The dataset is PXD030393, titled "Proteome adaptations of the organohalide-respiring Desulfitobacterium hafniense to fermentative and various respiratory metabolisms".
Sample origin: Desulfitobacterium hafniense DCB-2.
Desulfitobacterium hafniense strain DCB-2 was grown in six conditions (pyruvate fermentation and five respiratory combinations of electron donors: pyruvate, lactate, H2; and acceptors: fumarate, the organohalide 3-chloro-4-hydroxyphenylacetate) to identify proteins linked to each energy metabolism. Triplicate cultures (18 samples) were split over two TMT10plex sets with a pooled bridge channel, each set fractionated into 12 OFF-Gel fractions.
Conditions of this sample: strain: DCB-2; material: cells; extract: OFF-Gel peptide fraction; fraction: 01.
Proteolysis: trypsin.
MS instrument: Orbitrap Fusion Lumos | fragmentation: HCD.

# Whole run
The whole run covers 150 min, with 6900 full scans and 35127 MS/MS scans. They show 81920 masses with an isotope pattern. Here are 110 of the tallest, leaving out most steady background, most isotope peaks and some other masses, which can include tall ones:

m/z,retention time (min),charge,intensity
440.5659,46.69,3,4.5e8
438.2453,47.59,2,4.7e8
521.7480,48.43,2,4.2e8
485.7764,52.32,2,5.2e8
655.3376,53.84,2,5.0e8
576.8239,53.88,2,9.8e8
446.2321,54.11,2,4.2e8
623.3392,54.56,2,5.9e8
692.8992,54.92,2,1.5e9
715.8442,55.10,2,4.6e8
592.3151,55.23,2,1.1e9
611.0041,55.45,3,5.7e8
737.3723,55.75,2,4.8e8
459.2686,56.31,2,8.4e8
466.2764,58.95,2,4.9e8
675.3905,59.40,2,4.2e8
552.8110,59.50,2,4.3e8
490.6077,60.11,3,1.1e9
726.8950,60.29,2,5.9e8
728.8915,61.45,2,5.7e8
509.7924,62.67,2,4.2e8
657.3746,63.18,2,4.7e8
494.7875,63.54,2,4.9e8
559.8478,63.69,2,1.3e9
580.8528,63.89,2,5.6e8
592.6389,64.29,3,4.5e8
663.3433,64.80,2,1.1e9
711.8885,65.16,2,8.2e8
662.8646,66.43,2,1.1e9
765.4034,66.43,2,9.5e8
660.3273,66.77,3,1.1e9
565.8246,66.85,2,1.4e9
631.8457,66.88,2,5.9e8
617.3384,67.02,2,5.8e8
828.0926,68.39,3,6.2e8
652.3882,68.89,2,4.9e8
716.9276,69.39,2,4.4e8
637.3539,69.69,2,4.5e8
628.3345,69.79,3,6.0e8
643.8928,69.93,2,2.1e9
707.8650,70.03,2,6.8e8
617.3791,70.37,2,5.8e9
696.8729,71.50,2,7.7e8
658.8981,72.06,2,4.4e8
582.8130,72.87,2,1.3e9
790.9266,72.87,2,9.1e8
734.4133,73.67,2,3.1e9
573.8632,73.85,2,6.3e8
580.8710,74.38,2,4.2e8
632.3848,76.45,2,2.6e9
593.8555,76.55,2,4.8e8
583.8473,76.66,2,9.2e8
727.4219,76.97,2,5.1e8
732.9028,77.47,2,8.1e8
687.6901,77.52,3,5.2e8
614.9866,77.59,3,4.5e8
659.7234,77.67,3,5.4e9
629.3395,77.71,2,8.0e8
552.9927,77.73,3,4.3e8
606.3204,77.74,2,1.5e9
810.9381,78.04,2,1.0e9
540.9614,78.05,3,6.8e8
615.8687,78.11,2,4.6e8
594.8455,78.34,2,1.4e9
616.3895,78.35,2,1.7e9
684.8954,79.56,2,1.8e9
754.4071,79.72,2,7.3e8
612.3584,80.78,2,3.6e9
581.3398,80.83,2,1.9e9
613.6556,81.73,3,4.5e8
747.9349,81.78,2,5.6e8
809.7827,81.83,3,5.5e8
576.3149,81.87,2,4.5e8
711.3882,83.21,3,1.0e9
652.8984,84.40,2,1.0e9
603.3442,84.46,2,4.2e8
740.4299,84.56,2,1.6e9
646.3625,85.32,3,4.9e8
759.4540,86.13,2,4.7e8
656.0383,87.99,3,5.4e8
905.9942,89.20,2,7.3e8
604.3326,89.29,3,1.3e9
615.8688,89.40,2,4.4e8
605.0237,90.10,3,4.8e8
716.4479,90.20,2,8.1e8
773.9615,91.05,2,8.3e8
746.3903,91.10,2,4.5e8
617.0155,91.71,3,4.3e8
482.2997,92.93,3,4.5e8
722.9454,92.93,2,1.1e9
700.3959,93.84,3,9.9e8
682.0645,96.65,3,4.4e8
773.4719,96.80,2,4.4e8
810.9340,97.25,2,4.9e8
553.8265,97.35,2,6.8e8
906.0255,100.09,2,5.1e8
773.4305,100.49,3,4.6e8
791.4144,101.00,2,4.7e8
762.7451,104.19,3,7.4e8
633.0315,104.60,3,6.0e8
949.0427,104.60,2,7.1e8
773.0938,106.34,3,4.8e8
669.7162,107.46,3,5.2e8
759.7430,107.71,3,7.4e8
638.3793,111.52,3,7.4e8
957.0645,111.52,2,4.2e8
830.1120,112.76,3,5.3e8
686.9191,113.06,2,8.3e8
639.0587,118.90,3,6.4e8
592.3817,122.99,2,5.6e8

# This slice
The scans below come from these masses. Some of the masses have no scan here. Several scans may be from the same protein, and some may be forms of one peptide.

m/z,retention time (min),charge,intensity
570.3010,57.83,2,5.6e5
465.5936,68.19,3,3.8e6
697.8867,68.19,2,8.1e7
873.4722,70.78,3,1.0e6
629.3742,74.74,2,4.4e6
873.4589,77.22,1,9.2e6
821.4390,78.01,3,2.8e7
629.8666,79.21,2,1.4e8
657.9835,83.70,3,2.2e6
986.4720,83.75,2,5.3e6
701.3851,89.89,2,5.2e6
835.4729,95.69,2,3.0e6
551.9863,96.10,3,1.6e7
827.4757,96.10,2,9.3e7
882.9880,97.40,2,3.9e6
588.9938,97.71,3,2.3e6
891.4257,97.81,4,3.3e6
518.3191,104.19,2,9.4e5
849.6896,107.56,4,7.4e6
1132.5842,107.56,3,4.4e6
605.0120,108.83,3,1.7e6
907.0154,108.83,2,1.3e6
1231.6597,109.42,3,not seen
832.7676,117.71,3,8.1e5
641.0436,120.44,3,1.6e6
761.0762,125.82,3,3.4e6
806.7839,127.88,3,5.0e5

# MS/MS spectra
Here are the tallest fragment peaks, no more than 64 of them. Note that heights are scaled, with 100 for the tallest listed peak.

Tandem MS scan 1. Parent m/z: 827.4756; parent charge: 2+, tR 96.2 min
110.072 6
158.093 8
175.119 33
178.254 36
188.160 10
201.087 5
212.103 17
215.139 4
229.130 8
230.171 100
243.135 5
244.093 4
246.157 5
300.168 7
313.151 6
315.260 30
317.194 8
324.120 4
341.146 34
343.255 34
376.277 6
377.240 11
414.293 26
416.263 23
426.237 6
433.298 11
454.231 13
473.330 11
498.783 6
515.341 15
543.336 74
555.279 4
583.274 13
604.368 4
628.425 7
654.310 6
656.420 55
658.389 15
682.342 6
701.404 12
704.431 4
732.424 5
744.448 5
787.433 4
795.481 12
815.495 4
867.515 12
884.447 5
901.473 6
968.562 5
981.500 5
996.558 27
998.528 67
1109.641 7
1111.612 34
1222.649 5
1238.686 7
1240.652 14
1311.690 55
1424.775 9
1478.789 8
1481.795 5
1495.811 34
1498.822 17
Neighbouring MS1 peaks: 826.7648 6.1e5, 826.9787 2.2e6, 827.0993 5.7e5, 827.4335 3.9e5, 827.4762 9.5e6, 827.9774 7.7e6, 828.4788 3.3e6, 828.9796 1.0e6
Match: [TMT6plex]-IAELPNEIEVAAR (confidence 99%)
Interpreted peaks:
158.093 → y1-NH3
175.119 → y1
201.087 → internal-AE
212.103 → internal-PN
215.139 → internal-EL-CO
229.130 → y2-NH3
230.171 → tag ion
243.135 → internal-EL
244.093 → internal-NE
246.157 → y2
300.168 → y3-NH3
315.260 → a1
317.194 → y3
341.146 → internal-PNE
343.255 → b1
414.293 → b2
416.263 → y4
454.231 → internal-ELPN
515.341 → a3
543.336 → b3
583.274 → internal-PNEIE
628.425 → a4
656.420 → b4
658.389 → y6
682.342 → internal-PNEIEV
787.433 → y7
867.515 → b6
884.447 → y8-NH3
901.473 → y8
968.562 → a7
981.500 → y9-NH3
996.558 → b7
998.528 → y9
1109.641 → b8
1111.612 → y10
1222.649 → y11-H2O
1238.686 → b9
1240.652 → y11
1311.690 → y12

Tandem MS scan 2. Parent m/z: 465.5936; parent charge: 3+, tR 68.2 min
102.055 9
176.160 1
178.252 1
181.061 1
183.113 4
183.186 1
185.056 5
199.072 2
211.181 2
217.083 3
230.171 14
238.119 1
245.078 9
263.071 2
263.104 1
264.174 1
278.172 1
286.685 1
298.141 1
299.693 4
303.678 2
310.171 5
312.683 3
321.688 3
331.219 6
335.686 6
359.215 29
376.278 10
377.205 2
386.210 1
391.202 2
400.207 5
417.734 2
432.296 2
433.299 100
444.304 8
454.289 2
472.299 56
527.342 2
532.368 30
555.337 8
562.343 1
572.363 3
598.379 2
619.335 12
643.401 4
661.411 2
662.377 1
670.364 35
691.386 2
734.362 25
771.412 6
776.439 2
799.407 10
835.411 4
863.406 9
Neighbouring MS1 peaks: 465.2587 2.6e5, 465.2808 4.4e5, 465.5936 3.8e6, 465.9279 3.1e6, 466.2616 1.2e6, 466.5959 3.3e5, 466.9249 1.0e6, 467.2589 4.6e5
Match: [TMT6plex]-ELM[Oxidation]DEVGK[TMT6plex] (confidence 99%)
Interpreted peaks:
102.055 → E immonium
217.083 → internal-DE-CO
230.171 → tag ion
245.078 → internal-DE
263.071 → internal-M[Oxidation]D
331.219 → a1
359.215 → b1
376.278 → y1
433.299 → y2
444.304 → a2
454.289 → b2-H2O
472.299 → b2
532.368 → y3
555.337 → b3-CH4SO
619.335 → b3
643.401 → y4-H2O
661.411 → y4
670.364 → b4-CH4SO
734.362 → b4
776.439 → y5
799.407 → b5-CH4SO
835.411 → a5
863.406 → b5

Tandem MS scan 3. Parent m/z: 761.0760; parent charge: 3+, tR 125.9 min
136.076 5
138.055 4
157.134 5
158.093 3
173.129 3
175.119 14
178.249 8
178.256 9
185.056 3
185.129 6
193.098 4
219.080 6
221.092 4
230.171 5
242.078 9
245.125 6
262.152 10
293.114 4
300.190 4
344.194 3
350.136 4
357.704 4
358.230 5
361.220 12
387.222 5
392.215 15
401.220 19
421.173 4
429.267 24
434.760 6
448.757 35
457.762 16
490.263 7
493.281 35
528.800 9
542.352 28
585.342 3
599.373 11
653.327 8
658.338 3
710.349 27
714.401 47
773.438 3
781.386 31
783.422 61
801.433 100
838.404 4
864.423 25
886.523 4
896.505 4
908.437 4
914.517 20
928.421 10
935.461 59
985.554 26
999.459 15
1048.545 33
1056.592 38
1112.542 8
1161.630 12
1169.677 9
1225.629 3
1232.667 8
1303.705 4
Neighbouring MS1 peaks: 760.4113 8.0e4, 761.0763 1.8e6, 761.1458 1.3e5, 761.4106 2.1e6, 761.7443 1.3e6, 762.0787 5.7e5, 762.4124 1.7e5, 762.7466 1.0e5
Match: [TMT6plex]-GAALGDSLAALLAM[Oxidation]AGYEVSR (confidence 99%)
Interpreted peaks:
136.076 → Y immonium
157.134 → internal-AL-CO
158.093 → y1-NH3
175.119 → y1
185.129 → internal-AL
193.098 → internal-GY-CO
219.080 → internal-AM[Oxidation]
221.092 → internal-GY
230.171 → tag ion
245.125 → y2-NH3
262.152 → y2
293.114 → internal-YE
344.194 → y3-NH3
350.136 → internal-GYE
358.230 → b2
361.220 → y3
421.173 → internal-AGYE
429.267 → b3
490.263 → y4
542.352 → b4
599.373 → b5
653.327 → y5
710.349 → y6
714.401 → b6
773.438 → a7
781.386 → y7
783.422 → b7-H2O
801.433 → b7
864.423 → y8-CH4SO
886.523 → a8
896.505 → b8-H2O
914.517 → b8
928.421 → y8
935.461 → y9-CH4SO
985.554 → b9
999.459 → y9
1048.545 → y10-CH4SO
1056.592 → b10
1112.542 → y10
1161.630 → y11-CH4SO
1169.677 → b11
1225.629 → y11
1232.667 → y12-CH4SO
1303.705 → y13-CH4SO

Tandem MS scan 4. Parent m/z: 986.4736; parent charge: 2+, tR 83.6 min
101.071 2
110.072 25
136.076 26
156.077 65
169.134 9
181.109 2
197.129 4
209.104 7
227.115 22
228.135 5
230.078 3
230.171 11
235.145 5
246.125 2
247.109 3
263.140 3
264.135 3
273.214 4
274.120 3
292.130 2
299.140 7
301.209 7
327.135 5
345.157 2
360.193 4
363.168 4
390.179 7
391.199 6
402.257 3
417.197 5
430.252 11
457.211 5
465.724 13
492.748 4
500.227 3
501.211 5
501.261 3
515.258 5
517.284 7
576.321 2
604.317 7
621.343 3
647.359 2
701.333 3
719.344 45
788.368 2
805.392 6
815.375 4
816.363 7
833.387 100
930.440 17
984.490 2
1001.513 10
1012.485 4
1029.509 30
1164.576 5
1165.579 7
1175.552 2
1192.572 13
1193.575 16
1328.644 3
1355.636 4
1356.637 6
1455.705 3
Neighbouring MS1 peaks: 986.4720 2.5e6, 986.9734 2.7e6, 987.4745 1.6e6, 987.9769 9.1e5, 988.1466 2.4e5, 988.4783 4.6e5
Match: [TMT6plex]-AESSDNPVYYVQYAH (confidence 99%)
Interpreted peaks:
101.071 → Q immonium
110.072 → H immonium
136.076 → Y immonium
156.077 → y1
169.134 → internal-PV-CO
197.129 → internal-PV
209.104 → y2-H2O
227.115 → y2
228.135 → internal-VQ
230.078 → internal-DN
230.171 → tag ion
235.145 → internal-VY-CO
263.140 → internal-VY
264.135 → internal-QY-CO
273.214 → a1
292.130 → internal-QY
299.140 → internal-YY-CO
301.209 → b1
327.135 → internal-YY
360.193 → internal-PVY
363.168 → internal-QYA
390.179 → y3
391.199 → internal-YVQ
402.257 → a2
430.252 → b2
500.227 → y4-H2O
501.211 → y4-NH3
517.284 → b3
576.321 → a4
604.317 → b4
701.333 → b5-H2O
719.344 → b5
805.392 → a6
815.375 → b6-H2O
816.363 → b6-NH3
833.387 → b6
930.440 → b7
1001.513 → a8
1012.485 → b8-NH3
1029.509 → b8
1164.576 → a9
1165.579 → a9 isotope
1175.552 → b9-NH3
1192.572 → b9
1193.575 → b9 isotope
1355.636 → b10
1356.637 → b10 isotope

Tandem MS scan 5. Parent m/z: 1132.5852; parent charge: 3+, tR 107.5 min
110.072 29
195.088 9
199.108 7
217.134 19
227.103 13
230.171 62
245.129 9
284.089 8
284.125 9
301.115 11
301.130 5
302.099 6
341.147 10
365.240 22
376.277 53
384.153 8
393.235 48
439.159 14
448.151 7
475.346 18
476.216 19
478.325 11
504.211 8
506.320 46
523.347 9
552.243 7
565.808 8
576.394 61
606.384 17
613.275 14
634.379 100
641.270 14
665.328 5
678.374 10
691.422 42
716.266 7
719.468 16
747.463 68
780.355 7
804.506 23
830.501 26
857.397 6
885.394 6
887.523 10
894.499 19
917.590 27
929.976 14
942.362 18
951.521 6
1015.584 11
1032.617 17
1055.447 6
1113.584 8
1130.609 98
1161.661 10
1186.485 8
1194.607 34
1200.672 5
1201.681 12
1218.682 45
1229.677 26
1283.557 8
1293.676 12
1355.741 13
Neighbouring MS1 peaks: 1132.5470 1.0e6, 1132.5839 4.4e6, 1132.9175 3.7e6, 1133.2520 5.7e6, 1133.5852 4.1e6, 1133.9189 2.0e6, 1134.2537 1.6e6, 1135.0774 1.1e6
Match: [TMT6plex]-YLQLM[Oxidation]GQDVPFPEGGYHGEDLIDTVK[TMT6plex] (confidence 99%)
Interpreted peaks:
110.072 → H immonium
195.088 → internal-HG
199.108 → internal-PE-CO
217.134 → internal-PF-CO
227.103 → internal-PE
230.171 → tag ion
245.129 → internal-PF
284.089 → internal-GED-H2O
284.125 → internal-PEG
301.115 → internal-GQD
301.130 → internal-YH
302.099 → internal-GED
341.147 → internal-PEGG
365.240 → a1
376.277 → y1
393.235 → b1
439.159 → internal-HGED
448.151 → internal-M[Oxidation]GQD
475.346 → y2
478.325 → a2
504.211 → internal-PEGGY
506.320 → b2
576.394 → y3
606.384 → a3
634.379 → b3
641.270 → internal-PEGGYH
678.374 → y10^2
691.422 → y4
719.468 → a4
747.463 → b4
804.506 → y5
830.501 → b5-CH4SO
887.523 → b6-CH4SO
894.499 → b5
917.590 → y6
929.976 → y15^2
951.521 → b6
1015.584 → y7-NH3
1032.617 → y7
1130.609 → b8-CH4SO
1161.661 → y8
1194.607 → b8
1200.672 → y9-H2O
1218.682 → y9
1229.677 → b9-CH4SO
1293.676 → b9
1355.741 → y10

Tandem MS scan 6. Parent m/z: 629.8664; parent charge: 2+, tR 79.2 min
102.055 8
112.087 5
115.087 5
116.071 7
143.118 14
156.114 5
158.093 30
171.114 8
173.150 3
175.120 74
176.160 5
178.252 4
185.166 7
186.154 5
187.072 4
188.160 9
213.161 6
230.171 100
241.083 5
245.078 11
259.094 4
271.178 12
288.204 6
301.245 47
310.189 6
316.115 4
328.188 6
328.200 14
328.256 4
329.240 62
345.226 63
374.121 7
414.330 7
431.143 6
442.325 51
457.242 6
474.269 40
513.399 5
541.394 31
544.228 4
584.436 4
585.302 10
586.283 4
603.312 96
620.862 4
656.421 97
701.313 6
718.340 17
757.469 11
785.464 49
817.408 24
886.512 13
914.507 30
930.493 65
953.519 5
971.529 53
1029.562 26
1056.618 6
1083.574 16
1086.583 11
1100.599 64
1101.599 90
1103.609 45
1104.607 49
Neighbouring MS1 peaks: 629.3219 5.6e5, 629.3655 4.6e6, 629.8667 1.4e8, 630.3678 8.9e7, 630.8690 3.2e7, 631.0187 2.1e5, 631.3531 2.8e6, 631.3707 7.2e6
Match: [TMT6plex]-VLVDEEGLR (confidence 99%)
Interpreted peaks:
102.055 → E immonium
112.087 → R-NH3 immonium
143.118 → internal-GL-CO
158.093 → y1-NH3
171.114 → internal-GL
175.120 → y1
185.166 → internal-LV-CO
187.072 → internal-EG
213.161 → internal-LV
230.171 → tag ion
241.083 → internal-EE-H2O
245.078 → internal-DE
259.094 → internal-EE
271.178 → y2-NH3
288.204 → y2
301.245 → a1
316.115 → internal-EEG
328.188 → internal-LVD
328.200 → y3-NH3
329.240 → b1
345.226 → y3
374.121 → internal-DEE
414.330 → a2
431.143 → internal-DEEG
442.325 → b2
457.242 → y4-NH3
474.269 → y4
513.399 → a3
541.394 → b3
585.302 → y5-H2O
586.283 → y5-NH3
603.312 → y5
620.862 → precursor-H2O^2
656.421 → b4
701.313 → y6-NH3
718.340 → y6
757.469 → a5
785.464 → b5
817.408 → y7
886.512 → a6
914.507 → b6
930.493 → y8
953.519 → b7-H2O
971.529 → b7

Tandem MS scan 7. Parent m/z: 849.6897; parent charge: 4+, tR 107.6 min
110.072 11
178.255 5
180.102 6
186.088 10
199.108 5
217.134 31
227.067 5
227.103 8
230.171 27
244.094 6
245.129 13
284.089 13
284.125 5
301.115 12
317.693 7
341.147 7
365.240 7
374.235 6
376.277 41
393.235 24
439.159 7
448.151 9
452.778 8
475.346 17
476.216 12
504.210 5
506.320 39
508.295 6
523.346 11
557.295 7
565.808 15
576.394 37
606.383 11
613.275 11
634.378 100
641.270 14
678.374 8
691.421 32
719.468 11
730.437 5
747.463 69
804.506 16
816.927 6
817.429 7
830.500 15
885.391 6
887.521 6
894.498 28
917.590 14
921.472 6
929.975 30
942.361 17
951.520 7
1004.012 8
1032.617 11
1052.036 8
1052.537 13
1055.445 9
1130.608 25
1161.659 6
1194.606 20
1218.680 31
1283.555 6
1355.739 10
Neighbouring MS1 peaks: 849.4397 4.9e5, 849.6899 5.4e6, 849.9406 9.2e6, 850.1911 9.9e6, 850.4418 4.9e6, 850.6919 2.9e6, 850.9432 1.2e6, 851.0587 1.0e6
Same neutral mass as scan 5, at another charge and at about the same time. Shared peaks include that scan's y5, y6, y7, y8, y9, y10, y10^2 and y15^2.
Match: [TMT6plex]-YLQLM[Oxidation]GQDVPFPEGGYHGEDLIDTVK[TMT6plex] (confidence 99%)
Interpreted peaks:
110.072 → H immonium
186.088 → internal-GQ
199.108 → internal-PE-CO
217.134 → internal-PF-CO
227.103 → internal-PE
230.171 → tag ion
244.094 → internal-QD
245.129 → internal-PF
284.125 → internal-PEG
301.115 → internal-GQD
341.147 → internal-PEGG
365.240 → a1
376.277 → y1
393.235 → b1
439.159 → internal-HGED
448.151 → internal-M[Oxidation]GQD
475.346 → y2
504.210 → internal-PEGGY
506.320 → b2
508.295 → y7-NH3^2
576.394 → y3
606.383 → a3
634.378 → b3
641.270 → internal-PEGGYH
678.374 → y10^2
691.421 → y4
719.468 → a4
730.437 → b4-NH3
747.463 → b4
804.506 → y5
816.927 → y13^2
817.429 → y13^2 isotope
830.500 → b5-CH4SO
887.521 → b6-CH4SO
894.498 → b5
917.590 → y6
929.975 → y15^2
951.520 → b6
1032.617 → y7
1052.036 → y17^2
1052.537 → y17^2 isotope
1130.608 → b8-CH4SO
1161.659 → y8
1194.606 → b8
1218.680 → y9
1355.739 → y10

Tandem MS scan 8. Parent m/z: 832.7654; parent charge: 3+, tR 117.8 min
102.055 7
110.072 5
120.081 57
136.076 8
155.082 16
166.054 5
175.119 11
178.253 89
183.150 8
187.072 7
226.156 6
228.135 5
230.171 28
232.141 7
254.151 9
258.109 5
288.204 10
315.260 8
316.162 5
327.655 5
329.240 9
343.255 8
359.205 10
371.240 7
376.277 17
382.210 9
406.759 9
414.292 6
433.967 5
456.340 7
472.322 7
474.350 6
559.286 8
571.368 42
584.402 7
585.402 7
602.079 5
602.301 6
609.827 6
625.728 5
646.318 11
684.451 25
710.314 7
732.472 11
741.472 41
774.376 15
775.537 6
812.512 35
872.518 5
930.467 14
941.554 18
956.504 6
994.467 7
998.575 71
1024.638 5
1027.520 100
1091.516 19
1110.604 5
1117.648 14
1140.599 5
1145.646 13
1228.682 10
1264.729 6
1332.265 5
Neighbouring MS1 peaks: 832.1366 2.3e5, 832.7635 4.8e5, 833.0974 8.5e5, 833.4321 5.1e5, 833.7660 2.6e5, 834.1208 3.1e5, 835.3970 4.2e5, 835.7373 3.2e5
Match: [TMT6plex]-LLDIGAEGFM[Oxidation]IPGVQSAETM[Oxidation]R (confidence 99%)
Interpreted peaks:
102.055 → E immonium
120.081 → F immonium
175.119 → y1
230.171 → tag ion
254.151 → internal-PGV
258.109 → internal-GAE
315.260 → a1
343.255 → b1
359.205 → y3-CH4SO
382.210 → internal-PGVQ
456.340 → b2
559.286 → y5-CH4SO
571.368 → b3
646.318 → y6-CH4SO
684.451 → b4
710.314 → y6
741.472 → b5
774.376 → y7-CH4SO
812.512 → b6
930.467 → y9-CH4SO
941.554 → b7
994.467 → y9
998.575 → b8
1027.520 → y10-CH4SO
1091.516 → y10
1117.648 → a9
1140.599 → y11-CH4SO
1145.646 → b9
1228.682 → b10-CH4SO

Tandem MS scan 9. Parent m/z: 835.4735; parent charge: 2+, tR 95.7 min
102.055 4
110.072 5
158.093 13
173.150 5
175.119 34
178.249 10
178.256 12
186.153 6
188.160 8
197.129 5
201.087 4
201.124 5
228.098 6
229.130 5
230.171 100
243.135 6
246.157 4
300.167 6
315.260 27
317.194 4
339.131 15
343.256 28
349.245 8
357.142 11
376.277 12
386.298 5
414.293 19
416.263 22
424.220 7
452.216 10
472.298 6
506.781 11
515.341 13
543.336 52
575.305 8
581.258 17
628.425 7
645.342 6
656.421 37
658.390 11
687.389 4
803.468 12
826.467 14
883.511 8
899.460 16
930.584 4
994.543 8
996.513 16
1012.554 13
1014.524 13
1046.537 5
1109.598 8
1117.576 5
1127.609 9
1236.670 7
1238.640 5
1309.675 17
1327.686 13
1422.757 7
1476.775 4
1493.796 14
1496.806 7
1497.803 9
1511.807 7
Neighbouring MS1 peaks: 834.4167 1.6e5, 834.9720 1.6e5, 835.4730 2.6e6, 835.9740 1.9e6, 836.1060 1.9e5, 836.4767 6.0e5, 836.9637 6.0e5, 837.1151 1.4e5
Compared with scan 1, this peptide measures about 16.00 Da heavier. Recurring here: that scan's b2, b3, b4, y1, y2, y3, y4 and y6. Moved by the same mass: that scan's b6 to 883.511, b7 to 1012.554, y9 to 1014.524, y10 to 1127.609, y12 to 1327.686.
Match: [TMT6plex]-IAELP[Oxidation]NEIEVAAR (confidence 75%) / none of these (confidence 25%)
Interpreted peaks:
102.055 → E immonium
158.093 → y1-NH3
175.119 → y1
201.087 → internal-AE
228.098 → internal-P[Oxidation]N
229.130 → y2-NH3
230.171 → tag ion
243.135 → internal-EL
246.157 → y2
300.167 → y3-NH3
315.260 → a1
317.194 → y3
339.131 → internal-P[Oxidation]NE-H2O
343.256 → b1
357.142 → internal-P[Oxidation]NE
386.298 → a2
414.293 → b2
416.263 → y4
515.341 → a3
543.336 → b3
628.425 → a4
656.421 → b4
658.390 → y6
826.467 → precursor-H2O^2
883.511 → b6
994.543 → b7-H2O
996.513 → y9-H2O
1012.554 → b7
1014.524 → y9
1109.598 → y10-H2O
1127.609 → y10
1236.670 → b9-H2O
1238.640 → y11-H2O
1309.675 → y12-H2O
1327.686 → y12

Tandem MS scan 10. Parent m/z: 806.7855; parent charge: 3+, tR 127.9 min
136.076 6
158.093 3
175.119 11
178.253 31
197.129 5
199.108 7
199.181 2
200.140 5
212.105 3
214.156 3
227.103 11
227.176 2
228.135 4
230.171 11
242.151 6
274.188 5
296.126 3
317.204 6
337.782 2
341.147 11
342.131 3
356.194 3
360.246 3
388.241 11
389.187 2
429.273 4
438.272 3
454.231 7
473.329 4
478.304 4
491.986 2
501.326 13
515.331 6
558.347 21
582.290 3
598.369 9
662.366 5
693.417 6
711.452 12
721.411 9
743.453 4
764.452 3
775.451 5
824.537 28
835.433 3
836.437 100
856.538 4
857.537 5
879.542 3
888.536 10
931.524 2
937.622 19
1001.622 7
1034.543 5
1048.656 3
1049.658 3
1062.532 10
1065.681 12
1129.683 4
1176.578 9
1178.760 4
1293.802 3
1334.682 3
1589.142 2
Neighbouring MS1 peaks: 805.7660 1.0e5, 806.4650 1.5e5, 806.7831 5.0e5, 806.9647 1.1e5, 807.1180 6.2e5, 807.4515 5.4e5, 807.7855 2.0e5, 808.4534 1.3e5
Match: [TMT6plex]-SALGYDPENLQIILM[Oxidation]QLVR (confidence 99%)
Interpreted peaks:
136.076 → Y immonium
158.093 → y1-NH3
175.119 → y1
199.108 → internal-PE-CO
199.181 → internal-II-CO
200.140 → internal-NL-CO
214.156 → internal-LQ-CO
227.103 → internal-PE
227.176 → internal-II
228.135 → internal-NL
230.171 → tag ion
242.151 → internal-LQ
274.188 → y2
317.204 → b1
341.147 → internal-PEN
342.131 → internal-DPE
356.194 → internal-NLQ
360.246 → a2
388.241 → b2
389.187 → internal-LM[Oxidation]Q
454.231 → internal-PENL
473.329 → a3
501.326 → b3
515.331 → y4
558.347 → b4
582.290 → internal-PENLQ
598.369 → y5-CH4SO
662.366 → y5
693.417 → a5
711.452 → y6-CH4SO
721.411 → b5
775.451 → y6
824.537 → y7-CH4SO
836.437 → b6
888.536 → y7
937.622 → y8-CH4SO
1001.622 → y8
1034.543 → a8
1062.532 → b8
1065.681 → y9-CH4SO
1129.683 → y9
1176.578 → b9
1178.760 → y10-CH4SO

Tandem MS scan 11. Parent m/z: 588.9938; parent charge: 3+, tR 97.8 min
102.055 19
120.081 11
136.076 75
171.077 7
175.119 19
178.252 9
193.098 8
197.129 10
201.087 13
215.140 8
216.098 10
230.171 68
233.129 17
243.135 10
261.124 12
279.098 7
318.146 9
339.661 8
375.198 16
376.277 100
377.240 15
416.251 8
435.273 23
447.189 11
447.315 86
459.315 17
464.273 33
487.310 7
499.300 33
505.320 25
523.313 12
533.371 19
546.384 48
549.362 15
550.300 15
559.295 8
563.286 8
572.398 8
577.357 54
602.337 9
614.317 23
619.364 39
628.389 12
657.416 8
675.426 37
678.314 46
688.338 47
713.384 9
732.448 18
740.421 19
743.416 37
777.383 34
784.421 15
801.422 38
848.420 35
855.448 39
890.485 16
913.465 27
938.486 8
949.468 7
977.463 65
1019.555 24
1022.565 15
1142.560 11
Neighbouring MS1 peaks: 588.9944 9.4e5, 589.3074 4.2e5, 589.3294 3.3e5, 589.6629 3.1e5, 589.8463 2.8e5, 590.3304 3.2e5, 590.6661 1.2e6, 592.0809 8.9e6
Match: [TMT6plex]-WM[Oxidation]DVAEIEVAK[TMT6plex] (confidence 99%)
Interpreted peaks:
102.055 → E immonium
230.171 → tag ion
376.277 → y1
416.251 → b1
447.315 → y2
546.384 → y3
563.286 → b2
614.317 → b3-CH4SO
657.416 → y4-H2O
675.426 → y4
678.314 → b3
713.384 → b4-CH4SO
777.383 → b4
784.421 → b5-CH4SO
848.420 → b5
913.465 → b6-CH4SO
949.468 → a6
977.463 → b6

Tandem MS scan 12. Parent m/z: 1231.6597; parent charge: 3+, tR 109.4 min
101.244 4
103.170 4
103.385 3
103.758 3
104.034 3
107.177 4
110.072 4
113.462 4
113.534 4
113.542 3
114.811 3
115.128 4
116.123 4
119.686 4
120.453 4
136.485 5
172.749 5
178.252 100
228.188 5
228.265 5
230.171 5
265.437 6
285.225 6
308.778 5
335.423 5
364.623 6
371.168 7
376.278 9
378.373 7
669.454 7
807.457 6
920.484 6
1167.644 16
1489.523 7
Match: no confident match

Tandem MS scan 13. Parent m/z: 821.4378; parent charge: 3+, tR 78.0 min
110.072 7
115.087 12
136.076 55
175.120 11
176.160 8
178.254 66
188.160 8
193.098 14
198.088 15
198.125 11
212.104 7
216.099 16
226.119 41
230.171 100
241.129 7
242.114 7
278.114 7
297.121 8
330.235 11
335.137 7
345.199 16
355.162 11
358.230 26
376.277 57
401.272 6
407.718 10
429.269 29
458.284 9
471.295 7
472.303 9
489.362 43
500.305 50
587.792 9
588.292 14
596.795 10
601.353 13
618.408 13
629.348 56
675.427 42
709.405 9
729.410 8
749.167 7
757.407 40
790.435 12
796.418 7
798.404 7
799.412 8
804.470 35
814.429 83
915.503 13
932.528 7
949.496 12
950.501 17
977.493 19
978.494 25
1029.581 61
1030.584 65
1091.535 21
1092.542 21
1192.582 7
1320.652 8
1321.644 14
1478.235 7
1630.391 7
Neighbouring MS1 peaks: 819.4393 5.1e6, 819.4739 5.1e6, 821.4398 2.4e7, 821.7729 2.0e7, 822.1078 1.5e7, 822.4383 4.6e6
Match: [TMT6plex]-QAAEQGYNTAGIPQEGELK[TMT6plex] (confidence 99%)
Interpreted peaks:
136.076 → Y immonium
198.088 → internal-NT-H2O
198.125 → internal-PQ-CO
216.099 → internal-NT
226.119 → internal-PQ
230.171 → tag ion
278.114 → internal-YN
330.235 → a1
335.137 → internal-GYN
355.162 → internal-PQE
358.230 → b1
376.277 → y1
401.272 → a2
429.269 → b2
489.362 → y2
500.305 → b3
601.353 → a4
618.408 → y3
629.348 → b4
675.427 → y4
729.410 → a5
757.407 → b5
796.418 → b6-H2O
804.470 → y5
814.429 → b6
915.503 → y6-NH3
932.528 → y6
949.496 → a7
977.493 → b7
1029.581 → y7
1030.584 → y7 isotope
1091.535 → b8
1092.542 → b8 isotope
1192.582 → b9
1320.652 → b11

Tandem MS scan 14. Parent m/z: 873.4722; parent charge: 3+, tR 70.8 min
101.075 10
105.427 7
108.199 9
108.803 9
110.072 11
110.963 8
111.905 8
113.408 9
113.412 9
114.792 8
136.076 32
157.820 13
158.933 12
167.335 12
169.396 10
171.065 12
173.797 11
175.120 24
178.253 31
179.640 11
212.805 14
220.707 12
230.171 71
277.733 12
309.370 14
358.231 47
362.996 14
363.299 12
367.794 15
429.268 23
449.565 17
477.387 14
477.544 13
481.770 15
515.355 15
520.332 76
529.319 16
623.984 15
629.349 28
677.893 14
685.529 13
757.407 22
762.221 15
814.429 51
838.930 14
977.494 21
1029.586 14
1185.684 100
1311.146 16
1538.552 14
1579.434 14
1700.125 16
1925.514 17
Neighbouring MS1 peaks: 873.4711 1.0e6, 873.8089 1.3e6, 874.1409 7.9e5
Against scan 13, this peptide measures about 156.10 Da heavier. Recurring here: that scan's b1, b2, b4, b5, b6 and b7. Moved by the same mass: scan 13's y7 to 1185.684 (y8 here).
Match: [TMT6plex]-QAAEQGYNTAGIPQEGELK[TMT6plex]R (confidence 90%)
Interpreted peaks:
136.076 → Y immonium
175.120 → y1
230.171 → tag ion
358.231 → b1
429.268 → b2
515.355 → y2-NH3
629.349 → b4
757.407 → b5
814.429 → b6
977.494 → b7
1185.684 → y8

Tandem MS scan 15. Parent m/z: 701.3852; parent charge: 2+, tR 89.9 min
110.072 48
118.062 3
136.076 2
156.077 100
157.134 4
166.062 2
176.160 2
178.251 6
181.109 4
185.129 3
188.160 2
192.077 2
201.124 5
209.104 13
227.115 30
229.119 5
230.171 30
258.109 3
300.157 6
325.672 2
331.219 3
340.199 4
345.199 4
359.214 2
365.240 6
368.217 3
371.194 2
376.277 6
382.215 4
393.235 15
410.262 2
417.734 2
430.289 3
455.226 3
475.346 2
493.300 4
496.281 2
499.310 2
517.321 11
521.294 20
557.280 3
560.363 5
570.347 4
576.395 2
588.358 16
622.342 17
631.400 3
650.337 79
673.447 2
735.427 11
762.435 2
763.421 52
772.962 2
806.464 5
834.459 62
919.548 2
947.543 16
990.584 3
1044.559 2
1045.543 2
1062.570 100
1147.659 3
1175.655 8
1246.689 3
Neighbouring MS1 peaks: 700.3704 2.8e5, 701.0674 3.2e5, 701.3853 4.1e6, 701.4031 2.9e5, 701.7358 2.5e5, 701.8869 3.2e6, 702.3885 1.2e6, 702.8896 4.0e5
Match: [TMT6plex]-YQEIAIDIAH (confidence 99%)
Interpreted peaks:
110.072 → H immonium
136.076 → Y immonium
156.077 → y1
157.134 → internal-IA-CO
185.129 → internal-IA
201.124 → internal-ID-CO
209.104 → y2-H2O
227.115 → y2
229.119 → internal-ID
230.171 → tag ion
258.109 → internal-QE
300.157 → internal-AID
340.199 → y3
365.240 → a1
371.194 → internal-QEI
393.235 → b1
455.226 → y4
493.300 → a2
521.294 → b2
622.342 → a3
650.337 → b3
735.427 → a4
763.421 → b4
806.464 → a5
834.459 → b5
919.548 → a6
947.543 → b6
1044.559 → b7-H2O
1045.543 → b7-NH3
1062.570 → b7
1147.659 → a8
1175.655 → b8
1246.689 → b9

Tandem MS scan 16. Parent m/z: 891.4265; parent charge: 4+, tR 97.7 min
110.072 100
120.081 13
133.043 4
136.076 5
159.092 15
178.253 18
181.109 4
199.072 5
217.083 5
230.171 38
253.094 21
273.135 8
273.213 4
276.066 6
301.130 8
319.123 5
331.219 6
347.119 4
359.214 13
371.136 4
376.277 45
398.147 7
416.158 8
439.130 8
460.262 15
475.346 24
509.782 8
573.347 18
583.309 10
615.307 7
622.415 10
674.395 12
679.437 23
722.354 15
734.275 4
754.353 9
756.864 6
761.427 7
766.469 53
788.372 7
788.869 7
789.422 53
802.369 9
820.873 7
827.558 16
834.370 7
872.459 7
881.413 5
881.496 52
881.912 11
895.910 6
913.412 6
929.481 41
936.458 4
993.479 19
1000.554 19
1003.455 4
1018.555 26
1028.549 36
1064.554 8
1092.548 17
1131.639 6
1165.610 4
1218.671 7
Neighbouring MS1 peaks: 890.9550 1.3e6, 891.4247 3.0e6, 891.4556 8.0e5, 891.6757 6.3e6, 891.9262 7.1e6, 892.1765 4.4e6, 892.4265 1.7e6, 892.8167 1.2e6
Match: [TMT6plex]-ETLTDM[Oxidation]GVHYDC[Carbamidomethyl]WFSEQSLHDSGFVK[TMT6plex] (confidence 99%)
Interpreted peaks:
110.072 → H immonium
120.081 → F immonium
133.043 → C(cam) immonium
136.076 → Y immonium
159.092 → W immonium
199.072 → internal-TD-H2O
217.083 → internal-TD
230.171 → tag ion
253.094 → internal-HD
273.135 → internal-HY-CO
276.066 → internal-DC[Carbamidomethyl]
301.130 → internal-HY
319.123 → internal-C[Carbamidomethyl]W-CO
331.219 → a1
347.119 → internal-C[Carbamidomethyl]W
359.214 → b1
376.277 → y1
416.158 → internal-HYD
439.130 → internal-YDC[Carbamidomethyl]
460.262 → b2
475.346 → y2
509.782 → y7^2
573.347 → b3
615.307 → b9^2
622.415 → y3
674.395 → b4
679.437 → y4
754.353 → b11^2
761.427 → a5
766.469 → y5
789.422 → b5
834.370 → b12^2
872.459 → b6-CH4SO
881.496 → y6
929.481 → b7-CH4SO
936.458 → b6
993.479 → b7
1000.554 → y7-H2O
1018.555 → y7
1028.549 → b8-CH4SO
1064.554 → a8
1092.548 → b8
1131.639 → y8
1165.610 → b9-CH4SO
1218.671 → y9

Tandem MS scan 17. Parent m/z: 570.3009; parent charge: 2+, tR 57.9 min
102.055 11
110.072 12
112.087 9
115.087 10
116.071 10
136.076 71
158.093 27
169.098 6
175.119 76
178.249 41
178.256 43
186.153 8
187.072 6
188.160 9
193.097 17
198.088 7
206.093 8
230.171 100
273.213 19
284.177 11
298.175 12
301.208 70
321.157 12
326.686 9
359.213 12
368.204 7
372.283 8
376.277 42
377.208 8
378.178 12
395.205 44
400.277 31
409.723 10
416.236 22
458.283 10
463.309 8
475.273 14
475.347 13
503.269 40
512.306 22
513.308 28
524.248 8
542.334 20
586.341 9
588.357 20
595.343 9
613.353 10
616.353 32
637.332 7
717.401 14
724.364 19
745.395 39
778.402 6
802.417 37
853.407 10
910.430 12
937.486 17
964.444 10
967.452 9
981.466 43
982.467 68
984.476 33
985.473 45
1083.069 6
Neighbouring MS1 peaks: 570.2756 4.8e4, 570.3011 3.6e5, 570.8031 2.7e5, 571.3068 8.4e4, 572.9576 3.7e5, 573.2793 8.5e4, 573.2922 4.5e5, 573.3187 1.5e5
Match: [TMT6plex]-GESIEGYR (confidence 99%)
Interpreted peaks:
102.055 → E immonium
112.087 → R-NH3 immonium
136.076 → Y immonium
158.093 → y1-NH3
175.119 → y1
230.171 → tag ion
321.157 → y2-NH3
378.178 → y3-NH3
395.205 → y3
416.236 → b2
475.273 → a3
503.269 → b3
524.248 → y4
588.357 → a4
616.353 → b4
637.332 → y5
717.401 → a5
724.364 → y6
745.395 → b5
802.417 → b6
853.407 → y7

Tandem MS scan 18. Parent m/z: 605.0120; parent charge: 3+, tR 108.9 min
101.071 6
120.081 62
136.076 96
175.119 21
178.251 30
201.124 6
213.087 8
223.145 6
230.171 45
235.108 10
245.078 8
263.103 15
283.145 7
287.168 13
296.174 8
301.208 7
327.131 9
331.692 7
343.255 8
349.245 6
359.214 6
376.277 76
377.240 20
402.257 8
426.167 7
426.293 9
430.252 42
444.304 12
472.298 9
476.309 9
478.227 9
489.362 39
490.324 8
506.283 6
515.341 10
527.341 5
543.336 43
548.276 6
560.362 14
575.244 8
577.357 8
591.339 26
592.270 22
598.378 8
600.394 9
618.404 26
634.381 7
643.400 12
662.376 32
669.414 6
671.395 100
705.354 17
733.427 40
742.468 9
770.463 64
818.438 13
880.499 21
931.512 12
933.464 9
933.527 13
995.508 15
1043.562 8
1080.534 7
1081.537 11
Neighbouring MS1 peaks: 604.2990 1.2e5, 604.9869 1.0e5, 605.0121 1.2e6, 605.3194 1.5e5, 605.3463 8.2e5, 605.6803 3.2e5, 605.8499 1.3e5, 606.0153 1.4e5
Match: [TMT6plex]-AEIQVYFDELK[TMT6plex] (confidence 99%)
Interpreted peaks:
101.071 → Q immonium
120.081 → F immonium
136.076 → Y immonium
230.171 → tag ion
235.108 → internal-FD-CO
245.078 → internal-DE
263.103 → internal-FD
301.208 → b1
376.277 → y1
402.257 → a2
426.167 → internal-YFD
430.252 → b2
489.362 → y2
515.341 → a3
543.336 → b3
600.394 → y3-H2O
618.404 → y3
643.400 → a4
671.395 → b4
733.427 → y4
742.468 → a5
770.463 → b5
880.499 → y5
933.527 → b6
1043.562 → y6

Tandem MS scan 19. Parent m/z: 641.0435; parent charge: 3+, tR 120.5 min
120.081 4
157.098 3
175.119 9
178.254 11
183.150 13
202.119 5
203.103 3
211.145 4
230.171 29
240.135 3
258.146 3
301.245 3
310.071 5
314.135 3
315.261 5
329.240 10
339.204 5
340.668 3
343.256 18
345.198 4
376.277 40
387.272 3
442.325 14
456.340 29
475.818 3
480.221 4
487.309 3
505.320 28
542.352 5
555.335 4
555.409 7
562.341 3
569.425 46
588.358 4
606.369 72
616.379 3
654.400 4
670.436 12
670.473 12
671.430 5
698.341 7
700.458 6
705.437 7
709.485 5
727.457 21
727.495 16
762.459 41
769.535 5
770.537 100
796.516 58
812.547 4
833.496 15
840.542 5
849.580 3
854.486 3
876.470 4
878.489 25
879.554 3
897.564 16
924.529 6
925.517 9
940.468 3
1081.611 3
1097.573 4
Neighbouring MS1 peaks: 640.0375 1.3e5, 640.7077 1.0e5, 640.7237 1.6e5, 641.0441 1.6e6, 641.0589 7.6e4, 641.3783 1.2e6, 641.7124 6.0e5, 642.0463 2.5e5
Match: no confident match

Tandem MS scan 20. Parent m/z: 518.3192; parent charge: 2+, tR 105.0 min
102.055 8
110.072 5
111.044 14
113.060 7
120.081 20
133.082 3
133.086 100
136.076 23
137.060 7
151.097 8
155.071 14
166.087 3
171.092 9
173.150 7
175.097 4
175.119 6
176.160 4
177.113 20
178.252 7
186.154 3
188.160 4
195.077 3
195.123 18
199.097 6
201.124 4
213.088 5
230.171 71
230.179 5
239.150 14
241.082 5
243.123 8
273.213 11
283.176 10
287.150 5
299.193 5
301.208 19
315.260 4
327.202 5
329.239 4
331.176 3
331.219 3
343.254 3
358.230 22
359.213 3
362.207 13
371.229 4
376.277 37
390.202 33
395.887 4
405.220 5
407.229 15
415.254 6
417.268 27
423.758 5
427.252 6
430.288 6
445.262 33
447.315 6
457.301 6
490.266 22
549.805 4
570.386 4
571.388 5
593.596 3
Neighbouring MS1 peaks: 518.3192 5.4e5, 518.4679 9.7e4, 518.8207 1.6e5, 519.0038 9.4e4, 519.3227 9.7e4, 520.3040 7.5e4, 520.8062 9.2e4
Match: none found

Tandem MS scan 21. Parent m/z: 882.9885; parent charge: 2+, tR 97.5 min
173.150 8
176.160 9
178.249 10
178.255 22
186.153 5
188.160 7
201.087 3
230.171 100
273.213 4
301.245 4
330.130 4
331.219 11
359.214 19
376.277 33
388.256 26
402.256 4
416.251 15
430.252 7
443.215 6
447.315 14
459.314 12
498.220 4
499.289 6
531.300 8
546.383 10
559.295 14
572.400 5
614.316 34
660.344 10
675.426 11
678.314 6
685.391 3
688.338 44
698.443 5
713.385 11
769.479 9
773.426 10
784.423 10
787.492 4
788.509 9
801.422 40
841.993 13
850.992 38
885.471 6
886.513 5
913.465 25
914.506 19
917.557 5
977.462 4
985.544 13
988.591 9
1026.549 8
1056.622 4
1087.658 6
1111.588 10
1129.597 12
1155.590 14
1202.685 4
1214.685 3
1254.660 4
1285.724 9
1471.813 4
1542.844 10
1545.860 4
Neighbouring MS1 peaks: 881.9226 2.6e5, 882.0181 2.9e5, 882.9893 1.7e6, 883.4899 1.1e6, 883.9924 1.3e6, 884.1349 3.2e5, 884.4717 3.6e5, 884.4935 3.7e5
Same neutral mass as scan 11, in a different charge state and at about the same time. The peaks in common include that scan's b1, b3, b6, y1, y2, y3 and y4.
Match: [TMT6plex]-WM[Oxidation]DVAEIEVAK[TMT6plex] (confidence 99%)
Interpreted peaks:
230.171 → tag ion
376.277 → y1
388.256 → a1
416.251 → b1
447.315 → y2
499.289 → b2-CH4SO
546.383 → y3
614.316 → b3-CH4SO
675.426 → y4
678.314 → b3
713.385 → b4-CH4SO
784.423 → b5-CH4SO
788.509 → y5
850.992 → precursor-CH4SO^2
913.465 → b6-CH4SO
917.557 → y6
977.462 → b6
988.591 → y7
1026.549 → b7-CH4SO
1087.658 → y8
1155.590 → b8-CH4SO
1202.685 → y9
1254.660 → b9-CH4SO
1285.724 → y10-CH4SO

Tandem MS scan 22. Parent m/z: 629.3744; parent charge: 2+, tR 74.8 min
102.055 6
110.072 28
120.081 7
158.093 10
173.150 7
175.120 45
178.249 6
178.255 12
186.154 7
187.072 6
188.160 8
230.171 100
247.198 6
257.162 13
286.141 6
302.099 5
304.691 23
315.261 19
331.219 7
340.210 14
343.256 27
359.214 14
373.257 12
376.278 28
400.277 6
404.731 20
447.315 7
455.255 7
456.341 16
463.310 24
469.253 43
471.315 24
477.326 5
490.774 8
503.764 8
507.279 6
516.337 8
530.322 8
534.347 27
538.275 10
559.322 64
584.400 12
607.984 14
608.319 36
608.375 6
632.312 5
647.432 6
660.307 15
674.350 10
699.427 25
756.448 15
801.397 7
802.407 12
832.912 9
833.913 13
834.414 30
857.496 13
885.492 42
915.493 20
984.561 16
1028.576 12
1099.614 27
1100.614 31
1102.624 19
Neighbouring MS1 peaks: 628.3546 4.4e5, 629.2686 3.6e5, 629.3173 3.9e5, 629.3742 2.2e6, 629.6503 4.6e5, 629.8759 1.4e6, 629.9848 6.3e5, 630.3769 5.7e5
Match: [TMT6plex]-LIQN[Deamidated]GEVVR (confidence 99%)
Interpreted peaks:
102.055 → E immonium
158.093 → y1-NH3
175.120 → y1
230.171 → tag ion
257.162 → y2-NH3
286.141 → internal-GEV
302.099 → internal-N[Deamidated]GE
315.261 → a1
343.256 → b1
373.257 → y3
456.341 → b2
559.322 → y5
584.400 → b3
674.350 → y6
699.427 → b4
756.448 → b5
802.407 → y7
857.496 → a6
885.492 → b6
915.493 → y8
984.561 → b7

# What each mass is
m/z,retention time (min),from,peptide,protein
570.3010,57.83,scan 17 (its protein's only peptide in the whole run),[TMT6plex]-GESIEGYR,DUF362 domain-containing protein (B8FY96) (rests on one peptide)
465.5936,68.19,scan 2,[TMT6plex]-ELM[Oxidation]DEVGK[TMT6plex],argS
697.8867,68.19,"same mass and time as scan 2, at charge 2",[TMT6plex]-ELM[Oxidation]DEVGK[TMT6plex],argS
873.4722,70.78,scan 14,[TMT6plex]-QAAEQGYNTAGIPQEGELK[TMT6plex]R,argS
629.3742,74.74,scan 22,[TMT6plex]-LIQN[Deamidated]GEVVR,argS
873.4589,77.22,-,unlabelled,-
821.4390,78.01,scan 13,[TMT6plex]-QAAEQGYNTAGIPQEGELK[TMT6plex],argS
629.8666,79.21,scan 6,[TMT6plex]-VLVDEEGLR,argS
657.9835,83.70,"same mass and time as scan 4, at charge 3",[TMT6plex]-AESSDNPVYYVQYAH,argS
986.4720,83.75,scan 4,[TMT6plex]-AESSDNPVYYVQYAH,argS
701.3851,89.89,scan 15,[TMT6plex]-YQEIAIDIAH,"Transcriptional regulator, GntR family (B8G276)"
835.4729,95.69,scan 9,[TMT6plex]-IAELP[Oxidation]NEIEVAAR (uncertain),"argS, if the peptide is right"
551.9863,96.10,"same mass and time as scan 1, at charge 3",[TMT6plex]-IAELPNEIEVAAR,argS
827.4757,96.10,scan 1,[TMT6plex]-IAELPNEIEVAAR,argS
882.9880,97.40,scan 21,[TMT6plex]-WM[Oxidation]DVAEIEVAK[TMT6plex],"Transcriptional regulator, GntR family (B8G276)"
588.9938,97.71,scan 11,[TMT6plex]-WM[Oxidation]DVAEIEVAK[TMT6plex],"Transcriptional regulator, GntR family (B8G276)"
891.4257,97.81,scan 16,[TMT6plex]-ETLTDM[Oxidation]GVHYDC[Carbamidomethyl]WFSEQSLHDSGFVK[TMT6plex],argS
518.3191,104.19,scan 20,unlabelled,-
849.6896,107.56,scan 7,[TMT6plex]-YLQLM[Oxidation]GQDVPFPEGGYHGEDLIDTVK[TMT6plex],argS
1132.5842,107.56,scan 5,[TMT6plex]-YLQLM[Oxidation]GQDVPFPEGGYHGEDLIDTVK[TMT6plex],argS
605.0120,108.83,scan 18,[TMT6plex]-AEIQVYFDELK[TMT6plex],"Transcriptional regulator, GntR family (B8G276)"
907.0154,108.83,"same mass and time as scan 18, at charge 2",[TMT6plex]-AEIQVYFDELK[TMT6plex],"Transcriptional regulator, GntR family (B8G276)"
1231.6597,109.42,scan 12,unlabelled,-
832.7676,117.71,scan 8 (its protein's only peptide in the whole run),[TMT6plex]-LLDIGAEGFM[Oxidation]IPGVQSAETM[Oxidation]R,HpcH/HpaI aldolase (B8FRX2) (rests on one peptide)
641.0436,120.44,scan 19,unlabelled,-
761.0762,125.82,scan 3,[TMT6plex]-GAALGDSLAALLAM[Oxidation]AGYEVSR,argS
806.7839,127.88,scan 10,[TMT6plex]-SALGYDPENLQIILM[Oxidation]QLVR,argS

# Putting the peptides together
- Scans 1, 2, 3, 4, 5, 6, 7, 10, 13, 14, 16 and 22: 11 peptides of Arginine--tRNA ligase (argS, B8FZ89). These scans cover residues 148-168, 190-215, 251-276, 358-385, 398-405, 430-444, 453-472, 485-497 and 524-532 of its 561 residues. Scan 9 may belong here too.
- Scans 11, 15, 18 and 21: 3 peptides of Transcriptional regulator, GntR family (Dhaf_1338, B8G276). These scans cover residues 7-16, 86-96 and 127-137 of its 201 residues.